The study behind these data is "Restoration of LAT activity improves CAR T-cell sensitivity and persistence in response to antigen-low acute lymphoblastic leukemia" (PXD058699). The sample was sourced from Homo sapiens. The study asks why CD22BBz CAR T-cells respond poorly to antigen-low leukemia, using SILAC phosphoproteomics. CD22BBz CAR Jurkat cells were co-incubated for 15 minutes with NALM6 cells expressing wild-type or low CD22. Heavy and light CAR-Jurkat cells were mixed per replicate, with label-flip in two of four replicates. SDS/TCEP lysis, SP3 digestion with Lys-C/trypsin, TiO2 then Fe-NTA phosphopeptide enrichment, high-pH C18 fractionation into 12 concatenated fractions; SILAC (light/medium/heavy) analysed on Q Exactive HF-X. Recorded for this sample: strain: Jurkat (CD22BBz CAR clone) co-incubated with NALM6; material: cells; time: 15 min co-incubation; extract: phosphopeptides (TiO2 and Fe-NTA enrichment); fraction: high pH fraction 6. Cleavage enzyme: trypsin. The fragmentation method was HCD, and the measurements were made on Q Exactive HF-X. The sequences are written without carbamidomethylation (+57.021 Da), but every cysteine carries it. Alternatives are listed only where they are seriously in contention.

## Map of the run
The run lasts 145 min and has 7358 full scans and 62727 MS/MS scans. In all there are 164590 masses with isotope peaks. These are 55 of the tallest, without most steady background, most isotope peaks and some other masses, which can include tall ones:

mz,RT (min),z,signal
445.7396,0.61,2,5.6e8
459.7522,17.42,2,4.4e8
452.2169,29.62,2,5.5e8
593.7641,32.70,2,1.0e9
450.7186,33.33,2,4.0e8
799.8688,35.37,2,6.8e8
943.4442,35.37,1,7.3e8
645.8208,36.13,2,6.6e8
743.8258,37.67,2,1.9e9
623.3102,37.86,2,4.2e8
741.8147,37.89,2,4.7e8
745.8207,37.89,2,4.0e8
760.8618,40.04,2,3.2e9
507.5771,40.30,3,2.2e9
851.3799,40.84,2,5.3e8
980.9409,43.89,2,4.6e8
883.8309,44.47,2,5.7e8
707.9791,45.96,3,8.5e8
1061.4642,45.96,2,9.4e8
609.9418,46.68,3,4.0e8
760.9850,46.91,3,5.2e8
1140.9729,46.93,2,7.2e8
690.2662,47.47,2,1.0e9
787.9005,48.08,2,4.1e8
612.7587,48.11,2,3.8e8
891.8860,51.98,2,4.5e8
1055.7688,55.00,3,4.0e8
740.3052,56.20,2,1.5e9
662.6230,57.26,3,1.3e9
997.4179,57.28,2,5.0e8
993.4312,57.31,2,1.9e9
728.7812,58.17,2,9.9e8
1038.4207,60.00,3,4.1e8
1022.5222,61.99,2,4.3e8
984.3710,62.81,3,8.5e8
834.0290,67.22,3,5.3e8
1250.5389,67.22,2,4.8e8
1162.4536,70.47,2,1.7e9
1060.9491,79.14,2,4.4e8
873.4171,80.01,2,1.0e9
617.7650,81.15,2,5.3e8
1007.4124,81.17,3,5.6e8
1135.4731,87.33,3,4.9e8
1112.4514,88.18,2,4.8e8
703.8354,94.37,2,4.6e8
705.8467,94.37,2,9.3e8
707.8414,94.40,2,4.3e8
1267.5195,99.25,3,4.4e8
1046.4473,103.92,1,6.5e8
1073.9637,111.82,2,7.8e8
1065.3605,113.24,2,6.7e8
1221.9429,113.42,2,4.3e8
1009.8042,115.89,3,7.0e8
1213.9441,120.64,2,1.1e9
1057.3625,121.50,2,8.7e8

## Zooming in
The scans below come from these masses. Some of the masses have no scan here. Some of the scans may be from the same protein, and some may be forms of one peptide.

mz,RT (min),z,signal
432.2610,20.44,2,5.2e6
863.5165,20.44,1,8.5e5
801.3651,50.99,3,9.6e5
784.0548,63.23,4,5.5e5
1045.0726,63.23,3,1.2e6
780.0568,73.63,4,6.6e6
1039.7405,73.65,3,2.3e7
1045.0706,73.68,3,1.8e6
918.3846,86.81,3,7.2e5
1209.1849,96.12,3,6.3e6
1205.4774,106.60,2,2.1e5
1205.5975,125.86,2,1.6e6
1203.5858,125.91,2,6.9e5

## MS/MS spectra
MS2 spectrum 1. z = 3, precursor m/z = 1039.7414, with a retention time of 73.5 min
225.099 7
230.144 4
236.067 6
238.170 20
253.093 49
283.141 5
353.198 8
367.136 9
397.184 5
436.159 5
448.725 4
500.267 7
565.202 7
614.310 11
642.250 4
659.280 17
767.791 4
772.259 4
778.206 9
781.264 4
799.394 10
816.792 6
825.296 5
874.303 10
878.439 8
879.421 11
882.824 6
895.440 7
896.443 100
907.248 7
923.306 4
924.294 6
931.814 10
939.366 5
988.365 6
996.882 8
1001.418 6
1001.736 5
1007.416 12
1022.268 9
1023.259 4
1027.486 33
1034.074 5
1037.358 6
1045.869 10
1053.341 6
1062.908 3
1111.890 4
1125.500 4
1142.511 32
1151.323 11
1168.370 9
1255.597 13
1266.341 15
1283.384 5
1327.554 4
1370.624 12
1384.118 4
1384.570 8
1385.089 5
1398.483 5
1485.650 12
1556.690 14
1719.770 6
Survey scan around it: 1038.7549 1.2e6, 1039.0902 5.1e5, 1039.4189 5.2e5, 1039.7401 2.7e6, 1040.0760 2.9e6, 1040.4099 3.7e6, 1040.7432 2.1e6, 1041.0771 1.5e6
Possible peptides:
  DHNS(+79.97)EDEDEDK(+4.03)YADDIDMPGQNFDSK(+4.03) (prob. 0.99)
Source protein: Pre-mRNA-splicing factor SLU7 (SLU7, O95391)
Assignments: y8+ 896.443, b2+ 253.093, y9+ 1027.486, y10+ 1142.511, y2+ 238.170, int PGQNFD 659.280, b10+ 1266.341, y14+ 1556.690, y11+ 1255.597, y12+ 1370.624, y13+ 1485.650, y5+ 614.310, y8-NH3+ 879.421, b9+ 1151.323, b17++ 1045.869, y7+ 799.394, b14++ 874.303, b15++ 931.814, b10-H3PO4+ 1168.370, b3+ 367.136, b6+ 778.206, b8+ 1022.268, y3+ 353.198, b17-H3PO4++ 996.882, y8-H2O+ 878.439, b7+ 907.248, b5-H3PO4+ 565.202, a2+ 225.099, y4+ 500.267, b15-H3PO4++ 882.824, b13++ 816.792, b8-H3PO4+ 924.294, b9-H3PO4+ 1053.341, b16++ 988.365, b17-NH3++ 1037.358, b4-H3PO4+ 436.159, int PGQ 283.141, int PGQN 397.184, precursor-NH3+++ 1034.074, b16-H3PO4++ 939.366, b12-H2O++ 772.259, b12++ 781.264, y8++ 448.725, b15-NH3++ 923.306

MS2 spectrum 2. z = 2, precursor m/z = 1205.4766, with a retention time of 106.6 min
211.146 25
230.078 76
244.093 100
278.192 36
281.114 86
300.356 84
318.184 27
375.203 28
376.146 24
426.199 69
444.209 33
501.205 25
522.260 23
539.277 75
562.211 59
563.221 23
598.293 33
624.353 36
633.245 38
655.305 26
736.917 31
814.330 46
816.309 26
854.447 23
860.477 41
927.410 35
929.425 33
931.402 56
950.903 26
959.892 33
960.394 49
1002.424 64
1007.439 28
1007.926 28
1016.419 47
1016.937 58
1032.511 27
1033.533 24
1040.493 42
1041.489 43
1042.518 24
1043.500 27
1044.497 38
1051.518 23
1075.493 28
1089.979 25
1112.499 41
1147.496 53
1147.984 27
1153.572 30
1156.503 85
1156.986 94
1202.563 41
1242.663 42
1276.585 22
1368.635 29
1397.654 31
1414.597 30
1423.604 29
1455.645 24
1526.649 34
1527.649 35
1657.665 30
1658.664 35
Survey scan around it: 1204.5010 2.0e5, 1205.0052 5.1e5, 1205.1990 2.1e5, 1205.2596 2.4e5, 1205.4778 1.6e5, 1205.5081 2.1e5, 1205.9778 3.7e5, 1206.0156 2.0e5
Possible peptides:
  DEK(+4.03)K(+4.03)EESEES(+79.97)DDDMGFGLFD (prob. 0.70)
  DEK(+4.03)K(+4.03)EES(+79.97)EESDDDMGFGLFD (prob. 0.20)
Source protein: Large ribosomal subunit protein P2 (RPLP2, P05387)
Assignments (first sequence): y2+ 281.114, precursor-H3PO4++ 1156.503, b16-H3PO4++ 931.402, b17-H3PO4++ iso1 960.394, y9+ 1016.419, b9+ 1112.499, b13-H3PO4+ iso1 1527.649, b14-H3PO4+ iso1 1658.664, b13-H3PO4+ 1526.649, y5+ 598.293, b17-H3PO4++ 959.892, b14-H3PO4+ 1657.665, y19++ 1147.984, y6+ 655.305, b19-H3PO4++ 1089.979, b7+ 854.447

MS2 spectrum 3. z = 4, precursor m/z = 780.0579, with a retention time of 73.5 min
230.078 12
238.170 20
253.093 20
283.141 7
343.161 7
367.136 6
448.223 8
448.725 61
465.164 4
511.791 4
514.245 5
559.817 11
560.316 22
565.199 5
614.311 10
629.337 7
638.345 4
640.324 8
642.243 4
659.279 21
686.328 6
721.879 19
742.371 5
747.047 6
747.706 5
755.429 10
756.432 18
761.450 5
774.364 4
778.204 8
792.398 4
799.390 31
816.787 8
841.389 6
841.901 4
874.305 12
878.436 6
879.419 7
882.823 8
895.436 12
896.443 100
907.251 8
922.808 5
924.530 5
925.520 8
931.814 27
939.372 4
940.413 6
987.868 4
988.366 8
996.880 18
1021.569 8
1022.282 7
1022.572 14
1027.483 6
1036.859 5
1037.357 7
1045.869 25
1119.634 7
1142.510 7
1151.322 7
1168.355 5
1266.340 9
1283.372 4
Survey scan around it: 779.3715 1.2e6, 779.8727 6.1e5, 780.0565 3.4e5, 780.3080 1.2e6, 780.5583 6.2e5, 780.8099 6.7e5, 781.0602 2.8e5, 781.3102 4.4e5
The same neutral mass as scan 1, at another charge and at about the same time. Shared peaks include that scan's b17++, y2+, y5+, y7+, y8+, y8++, y9+ and y10+.
Possible peptides:
  DHNS(+79.97)EDEDEDK(+4.03)YADDIDMPGQNFDSK(+4.03) (prob. 0.99)
Source protein: Pre-mRNA-splicing factor SLU7 (SLU7, O95391)
Assignments: y8+ 896.443, y8++ 448.725, y7+ 799.390, b15++ 931.814, b17++ 1045.869, int PGQNFD 659.279, y2+ 238.170, b2+ 253.093, b17-H3PO4++ 996.880, b14++ 874.305, y5+ 614.311, b10+ 1266.340, b7+ 907.251, b15-H3PO4++ 882.823, b16++ 988.366, b13++ 816.787, b6+ 778.204, b9+ 1151.322, y8-NH3+ 879.419, b17-NH3++ 1037.357, y10+ 1142.510, b8+ 1022.282, int PGQ 283.141, y9+ 1027.483, b3+ 367.136, y8-H2O+ 878.436, y6+ 742.371, b15-H2O++ 922.808, b17-H2O++ 1036.859, b5-H3PO4+ 565.199, y9++ 514.245, b16-H3PO4++ 939.372, int YADD 465.164

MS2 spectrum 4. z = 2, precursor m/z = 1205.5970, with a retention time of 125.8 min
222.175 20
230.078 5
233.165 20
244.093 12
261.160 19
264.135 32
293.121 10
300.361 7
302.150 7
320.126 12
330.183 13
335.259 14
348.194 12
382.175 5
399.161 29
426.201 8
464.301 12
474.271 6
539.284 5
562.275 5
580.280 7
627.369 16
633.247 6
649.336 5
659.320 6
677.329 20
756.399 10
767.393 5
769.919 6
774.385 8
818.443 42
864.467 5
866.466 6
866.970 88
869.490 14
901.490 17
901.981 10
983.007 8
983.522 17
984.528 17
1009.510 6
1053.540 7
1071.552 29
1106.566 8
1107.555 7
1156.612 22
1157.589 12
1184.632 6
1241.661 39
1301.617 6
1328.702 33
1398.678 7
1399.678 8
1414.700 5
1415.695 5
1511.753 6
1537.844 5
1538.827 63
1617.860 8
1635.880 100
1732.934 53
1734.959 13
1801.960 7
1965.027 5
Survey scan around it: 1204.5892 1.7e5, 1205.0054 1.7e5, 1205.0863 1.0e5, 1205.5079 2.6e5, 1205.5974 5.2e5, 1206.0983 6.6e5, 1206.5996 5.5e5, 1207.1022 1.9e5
Possible peptides:
  FLSYS(+79.97)PPPLSGLSDLEYEIAK(+4.03) (prob. 0.98)
Source protein: Fanconi anemia group M protein (FANCM, Q8IYD8)
Assignments: y15+ 1635.880, y16++ 866.970, y14+ 1538.827, y16+ 1732.934, y15++ 818.443, y11+ 1241.661, y12+ 1328.702, y9+ 1071.552, precursor-H3PO4++ 1156.612, a2+ 233.165, b6-H3PO4+ 677.329, y2+ 222.175, b2+ 261.160, y8+ 984.528, y17-H3PO4++ 901.490, y5+ 627.369, y7+ 869.490, y3+ 335.259, b3-H2O+ 330.183, b3+ 348.194, y4+ 464.301, y6+ 756.399, b7-H3PO4+ 774.385, y18-H3PO4++ 983.007, y15-H2O+ 1617.860, y17-H3PO4+ 1801.960, y9-H2O+ 1053.540, b5-H3PO4+ 580.280, y14++ 769.919, y10+ 1184.632, y18-H3PO4+ 1965.027

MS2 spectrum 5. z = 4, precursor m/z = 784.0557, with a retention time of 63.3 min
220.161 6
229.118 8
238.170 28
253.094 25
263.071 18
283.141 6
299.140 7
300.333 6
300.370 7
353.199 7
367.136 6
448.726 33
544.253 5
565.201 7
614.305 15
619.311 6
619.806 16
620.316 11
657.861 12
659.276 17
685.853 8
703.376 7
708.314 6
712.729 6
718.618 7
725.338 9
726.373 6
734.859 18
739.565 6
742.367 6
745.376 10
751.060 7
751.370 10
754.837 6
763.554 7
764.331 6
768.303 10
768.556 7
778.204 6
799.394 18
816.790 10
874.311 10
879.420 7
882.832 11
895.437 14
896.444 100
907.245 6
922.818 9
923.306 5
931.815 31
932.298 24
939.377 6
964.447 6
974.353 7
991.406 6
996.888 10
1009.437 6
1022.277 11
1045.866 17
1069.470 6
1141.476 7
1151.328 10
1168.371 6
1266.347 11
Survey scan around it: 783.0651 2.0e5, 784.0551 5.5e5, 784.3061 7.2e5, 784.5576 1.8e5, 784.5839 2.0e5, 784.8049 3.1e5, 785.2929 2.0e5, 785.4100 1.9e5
Compared with scan 3, this peptide measures about 15.99 Da heavier. The peaks in common include scan 3's b15++, b17++, y2+, y5+, y6+, y7+, y8+ and y8++.
Possible peptides:
  DHNS(+79.97)EDEDEDK(+4.03)YADDIDM(+15.99)PGQNFDSK(+4.03) (prob. 0.99)
Source protein: Pre-mRNA-splicing factor SLU7 (SLU7, O95391)
Assignments: y8+ 896.444, y8++ 448.726, b15++ 931.815, y2+ 238.170, b2+ 253.094, int DM(+15.99) 263.071, y7+ 799.394, int PGQNFD 659.276, b17++ 1045.866, y5+ 614.305, b15-H3PO4++ 882.832, b8+ 1022.277, b10+ 1266.347, b14++ 874.311, b17-H3PO4++ 996.888, b9+ 1151.328, b13++ 816.790, b15-H2O++ 922.818, y6-NH3+ 725.338, int DI 229.118, y3+ 353.199, b5-H3PO4+ 565.201, y5-NH3++ 299.140, y10-NH3+ 1141.476, y8-NH3+ 879.420, y6+ 742.367, y2-H2O+ 220.161, b6+ 778.204, b7+ 907.245, b3+ 367.136, b10-H3PO4+ 1168.371, b16-H3PO4++ 939.377, int PGQ 283.141, int PGQNF 544.253, b15-NH3++ 923.306

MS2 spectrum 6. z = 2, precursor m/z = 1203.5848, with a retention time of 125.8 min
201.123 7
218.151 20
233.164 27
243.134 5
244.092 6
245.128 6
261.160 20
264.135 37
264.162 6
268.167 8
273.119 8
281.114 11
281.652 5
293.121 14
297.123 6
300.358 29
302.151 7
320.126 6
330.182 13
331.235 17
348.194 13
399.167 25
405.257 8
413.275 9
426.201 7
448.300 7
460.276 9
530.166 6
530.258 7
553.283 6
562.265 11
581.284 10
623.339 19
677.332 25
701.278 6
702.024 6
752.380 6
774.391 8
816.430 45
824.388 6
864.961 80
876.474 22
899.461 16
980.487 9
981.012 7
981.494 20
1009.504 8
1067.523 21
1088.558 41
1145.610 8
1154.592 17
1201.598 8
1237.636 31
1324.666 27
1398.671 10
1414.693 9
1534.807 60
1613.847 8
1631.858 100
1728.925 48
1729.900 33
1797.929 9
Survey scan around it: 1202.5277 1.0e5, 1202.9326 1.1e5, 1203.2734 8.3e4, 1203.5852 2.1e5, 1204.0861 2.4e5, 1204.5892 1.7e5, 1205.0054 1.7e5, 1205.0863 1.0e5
Compared with scan 4, this peptide measures about 4.02 Da lighter. The peaks in common include scan 4's b2+ and b3+. Moved by the same mass: that scan's y2+ to 218.151, y3+ to 331.235, y4+ to 460.276, y5+ to 623.339, y6+ to 752.380.
Possible peptides:
  FLSYS(+79.97)PPPLSGLSDLEYEIAK (prob. 0.98)
Source protein: Fanconi anemia group M protein (FANCM, Q8IYD8)
Assignments: y15+ 1631.858, y16++ 864.961, y14+ 1534.807, y16+ 1728.925, y15++ 816.430, y11+ 1237.636, a2+ 233.164, y12+ 1324.666, b6-H3PO4+ 677.332, y9+ 1067.523, b2+ 261.160, y2+ 218.151, y5+ 623.339, precursor-H3PO4++ 1154.592, y3+ 331.235, y17-H3PO4++ 899.461, b3+ 348.194, b3-H2O+ 330.182, y4+ 460.276, y8+ 980.487, y17-H3PO4+ 1797.929, y15-H2O+ 1613.847, b7-H3PO4+ 774.391, y18-H3PO4++ 981.012, y2-NH3+ 201.123, y6+ 752.380, int LE 243.134

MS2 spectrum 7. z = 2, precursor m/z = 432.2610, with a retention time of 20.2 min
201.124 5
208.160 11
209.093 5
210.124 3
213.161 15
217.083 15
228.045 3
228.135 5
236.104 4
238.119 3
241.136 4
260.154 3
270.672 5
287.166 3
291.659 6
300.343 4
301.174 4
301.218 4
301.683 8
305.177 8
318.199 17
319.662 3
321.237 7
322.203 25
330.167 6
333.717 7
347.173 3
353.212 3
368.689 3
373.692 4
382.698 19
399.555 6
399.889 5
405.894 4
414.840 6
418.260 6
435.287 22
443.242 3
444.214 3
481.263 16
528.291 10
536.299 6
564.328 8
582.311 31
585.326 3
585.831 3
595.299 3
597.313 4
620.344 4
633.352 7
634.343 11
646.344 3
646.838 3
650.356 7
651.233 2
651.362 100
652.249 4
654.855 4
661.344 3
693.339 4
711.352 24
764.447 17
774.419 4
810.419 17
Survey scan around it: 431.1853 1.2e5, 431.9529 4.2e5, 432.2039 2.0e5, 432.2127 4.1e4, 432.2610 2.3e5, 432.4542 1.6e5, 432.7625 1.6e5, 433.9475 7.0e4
Possible peptides:
  VISELNGK(+4.03) (prob. 0.99)
Source protein: Large ribosomal subunit protein P2 (RPLP2, P05387)
Assignments: y6+ 651.362, y3+ 322.203, y4+ 435.287, y7+ 764.447, int SE 217.083, b2+ 213.161, y2+ 208.160, y6-NH3+ 634.343, y3-NH3+ 305.177, y5+ 564.328, y6-H2O+ 633.352, y4-NH3+ 418.260, int ISE 330.167, int IS 201.124, int LN 228.135

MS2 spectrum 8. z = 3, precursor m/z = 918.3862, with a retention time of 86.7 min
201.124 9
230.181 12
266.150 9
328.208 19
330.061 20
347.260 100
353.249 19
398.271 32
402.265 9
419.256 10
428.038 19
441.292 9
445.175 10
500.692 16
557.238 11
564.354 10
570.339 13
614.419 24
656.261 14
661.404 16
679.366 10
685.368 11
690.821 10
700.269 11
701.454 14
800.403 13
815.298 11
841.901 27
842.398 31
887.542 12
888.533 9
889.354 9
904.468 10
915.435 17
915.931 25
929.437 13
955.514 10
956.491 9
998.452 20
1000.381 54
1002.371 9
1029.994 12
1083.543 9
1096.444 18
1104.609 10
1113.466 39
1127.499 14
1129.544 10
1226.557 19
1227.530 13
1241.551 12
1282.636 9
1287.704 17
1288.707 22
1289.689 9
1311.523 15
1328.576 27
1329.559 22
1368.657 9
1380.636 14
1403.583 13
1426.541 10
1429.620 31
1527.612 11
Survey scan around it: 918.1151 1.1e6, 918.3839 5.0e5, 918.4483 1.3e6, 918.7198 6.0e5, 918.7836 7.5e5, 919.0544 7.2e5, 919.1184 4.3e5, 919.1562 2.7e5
Possible peptides:
  SCHSVEDGQLLTSNES(+79.97)EDDEIFR(+6.02) (prob. 0.99)
Source protein: Fanconi anemia group M protein (FANCM, Q8IYD8)
Assignments: b9+ 1000.381, b10+ 1113.466, y12-H3PO4+ 1429.620, y11-H3PO4+ 1328.576, y8-H3PO4+ 998.452, y2+ 328.208, b11+ 1226.557, y8+ 1096.444, b9++ 500.692, y9-H3PO4+ 1127.499, y6+ 800.403, y7+ 929.437, y4+ 570.339, y10-H3PO4+ 1241.551, b7+ 815.298, y5+ 685.368, b6+ 700.269, b10++ 557.238, y12+ 1527.612, y11+ 1426.541, y3+ 441.292

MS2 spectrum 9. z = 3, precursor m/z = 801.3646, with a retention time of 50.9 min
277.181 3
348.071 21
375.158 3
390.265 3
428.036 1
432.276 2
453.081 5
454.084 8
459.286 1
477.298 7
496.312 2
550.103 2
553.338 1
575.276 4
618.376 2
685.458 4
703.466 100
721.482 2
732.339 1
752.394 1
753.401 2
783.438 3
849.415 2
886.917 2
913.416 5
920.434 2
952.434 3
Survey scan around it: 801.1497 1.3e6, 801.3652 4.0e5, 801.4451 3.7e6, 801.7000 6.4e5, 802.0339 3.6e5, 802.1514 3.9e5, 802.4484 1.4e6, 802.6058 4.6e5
Possible peptides:
  GNNNVMSNYEAYK(+4.03)PSTGAM(+15.99)GDR(+6.02) (prob. 0.60)
  another sequence or form (prob. 0.40)
Source protein: ATP-dependent RNA helicase DDX42 (DDX42, Q86XP3), if the peptide is right
Assignments: y9+ 913.416, y17++ 952.434, y9-CH4SO+ 849.415, y16++ 886.917, y17-CH4SO++ 920.434

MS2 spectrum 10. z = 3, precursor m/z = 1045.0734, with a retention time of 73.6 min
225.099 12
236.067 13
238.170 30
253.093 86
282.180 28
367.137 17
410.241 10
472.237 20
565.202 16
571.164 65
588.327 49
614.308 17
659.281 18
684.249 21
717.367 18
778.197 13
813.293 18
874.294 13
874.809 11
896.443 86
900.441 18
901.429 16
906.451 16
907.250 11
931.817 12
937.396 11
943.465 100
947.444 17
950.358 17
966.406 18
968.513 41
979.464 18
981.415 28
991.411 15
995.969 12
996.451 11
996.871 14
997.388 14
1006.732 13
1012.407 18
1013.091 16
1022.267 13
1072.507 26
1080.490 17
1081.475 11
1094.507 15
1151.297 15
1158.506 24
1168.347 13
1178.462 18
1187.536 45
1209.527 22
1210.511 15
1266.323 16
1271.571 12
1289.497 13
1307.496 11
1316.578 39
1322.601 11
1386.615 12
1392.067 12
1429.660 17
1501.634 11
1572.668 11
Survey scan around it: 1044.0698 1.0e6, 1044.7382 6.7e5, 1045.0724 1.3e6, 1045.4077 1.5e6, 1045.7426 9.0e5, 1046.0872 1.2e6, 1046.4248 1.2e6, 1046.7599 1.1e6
Same neutral mass as scan 5, at another charge, but 10 min later. Shared peaks include that scan's b7+, b8+, b10+, b14++, b15++, y2+, y5+ and y8+.
Possible peptides:
  DHNS(+79.97)EDEDEDK(+4.03)YADDIDM(+15.99)PGQNFDSK(+4.03) (prob. 0.99)
Source protein: Pre-mRNA-splicing factor SLU7 (SLU7, O95391)
Assignments: b2+ 253.093, y8+ 896.443, y2+ 238.170, y10+ 1158.506, int PGQNFD 659.281, precursor-H3PO4+++ 1012.407, y5+ 614.308, b3+ 367.137, b5-H3PO4+ 565.202, b10+ 1266.323, b9+ 1151.297, y10-CH4SO+ 1094.507, b17-H3PO4++ 996.871, b8+ 1022.267, y25+++ 1006.732, b14++ 874.294, b10-H3PO4+ 1168.347, b6+ 778.197, y24-H3PO4++ 1392.067, b15++ 931.817, y11+ 1271.571, a2+ 225.099, y12+ 1386.615, y14+ 1572.668, b7+ 907.250, y13+ 1501.634

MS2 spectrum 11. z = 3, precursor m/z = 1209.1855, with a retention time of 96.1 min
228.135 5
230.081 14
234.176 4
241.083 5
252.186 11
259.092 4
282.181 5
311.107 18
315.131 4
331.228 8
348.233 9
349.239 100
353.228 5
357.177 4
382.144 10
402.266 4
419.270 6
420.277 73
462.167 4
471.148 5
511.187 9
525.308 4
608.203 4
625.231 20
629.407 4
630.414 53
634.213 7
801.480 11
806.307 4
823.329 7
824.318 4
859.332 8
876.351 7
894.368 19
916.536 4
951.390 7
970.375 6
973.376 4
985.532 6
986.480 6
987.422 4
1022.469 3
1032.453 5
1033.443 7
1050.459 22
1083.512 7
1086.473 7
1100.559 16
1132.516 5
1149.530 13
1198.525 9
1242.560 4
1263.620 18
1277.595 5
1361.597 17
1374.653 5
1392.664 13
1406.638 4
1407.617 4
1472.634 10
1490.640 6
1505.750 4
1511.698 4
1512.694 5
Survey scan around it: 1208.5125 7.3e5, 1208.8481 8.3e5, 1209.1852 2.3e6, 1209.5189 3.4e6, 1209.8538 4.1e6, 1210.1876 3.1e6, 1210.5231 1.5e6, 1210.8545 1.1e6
Possible peptides:
  YM(+15.99)AENPTAGVVQEEEEDNLEYDS(+79.97)DGNPIAPTK(+4.03) (prob. 0.99)
Source protein: ATP-dependent RNA helicase DDX42 (DDX42, Q86XP3)
Assignments: y3+ 349.239, y4+ 420.277, y6+ 630.414, b10+ 1050.459, b5+ 625.231, b8+ 894.368, y12-H3PO4+ 1263.620, b2+ 311.107, y12+ 1361.597, y11-H3PO4+ 1100.559, b11+ 1149.530, y13-H3PO4+ 1392.664, y8+ 801.480, y2+ 252.186, y13-H2O+ 1472.634, b3+ 382.144, b4+ 511.187, y11+ 1198.525, y3-H2O+ 331.228, b9+ 951.390, b7+ 823.329, b8-H2O+ 876.351, y10+ 1083.512, y13+ 1490.640, y10-H3PO4+ 985.532, int VQ 228.135, b10-H2O+ 1032.453, b12+ 1277.595, int PIA 282.181, int EE-H2O 241.083, y4-H2O+ 402.266, b7-NH3+ 806.307, int AEN 315.131, int PTAGVV 525.308, int EE 259.092, b5-NH3+ 608.203, b13+ 1406.638, y14-H3PO4+ 1505.750, y2-H2O+ 234.176, int M(+15.99)AEN 462.167, int VQE 357.177, a10+ 1022.469

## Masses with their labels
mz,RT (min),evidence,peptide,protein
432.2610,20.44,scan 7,VISELNGK(+4.03),RPLP2
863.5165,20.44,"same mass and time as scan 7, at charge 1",VISELNGK(+4.03),RPLP2
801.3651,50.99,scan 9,GNNNVMSNYEAYK(+4.03)PSTGAM(+15.99)GDR(+6.02) (uncertain),"DDX42, if the peptide is right"
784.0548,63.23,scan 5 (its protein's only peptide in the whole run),DHNS(+79.97)EDEDEDK(+4.03)YADDIDM(+15.99)PGQNFDSK(+4.03),SLU7 (rests on one peptide)
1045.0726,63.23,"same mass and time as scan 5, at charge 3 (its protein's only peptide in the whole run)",DHNS(+79.97)EDEDEDK(+4.03)YADDIDM(+15.99)PGQNFDSK(+4.03),SLU7 (rests on one peptide)
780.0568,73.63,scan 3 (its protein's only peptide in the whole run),DHNS(+79.97)EDEDEDK(+4.03)YADDIDMPGQNFDSK(+4.03),SLU7 (rests on one peptide)
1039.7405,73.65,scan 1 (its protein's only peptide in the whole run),DHNS(+79.97)EDEDEDK(+4.03)YADDIDMPGQNFDSK(+4.03),SLU7 (rests on one peptide)
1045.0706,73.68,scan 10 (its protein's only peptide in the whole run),DHNS(+79.97)EDEDEDK(+4.03)YADDIDM(+15.99)PGQNFDSK(+4.03),SLU7 (rests on one peptide)
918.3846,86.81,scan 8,SCHSVEDGQLLTSNES(+79.97)EDDEIFR(+6.02),FANCM
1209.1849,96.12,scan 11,YM(+15.99)AENPTAGVVQEEEEDNLEYDS(+79.97)DGNPIAPTK(+4.03),DDX42
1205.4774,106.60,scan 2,DEK(+4.03)K(+4.03)EESEES(+79.97)DDDMGFGLFD (site uncertain),RPLP2
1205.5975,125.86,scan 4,FLSYS(+79.97)PPPLSGLSDLEYEIAK(+4.03),FANCM
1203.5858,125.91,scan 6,FLSYS(+79.97)PPPLSGLSDLEYEIAK,FANCM

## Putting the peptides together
- Scans 2 and 7: 2 peptides of Large ribosomal subunit protein P2 (RPLP2, P05387). These scans cover residues 42-49 and 96-115 of its 115 residues.
- Scans 4, 6 and 8: 2 peptides of Fanconi anemia group M protein (FANCM, Q8IYD8). These scans cover residues 993-1013 and 1402-1424 of its 2048 residues.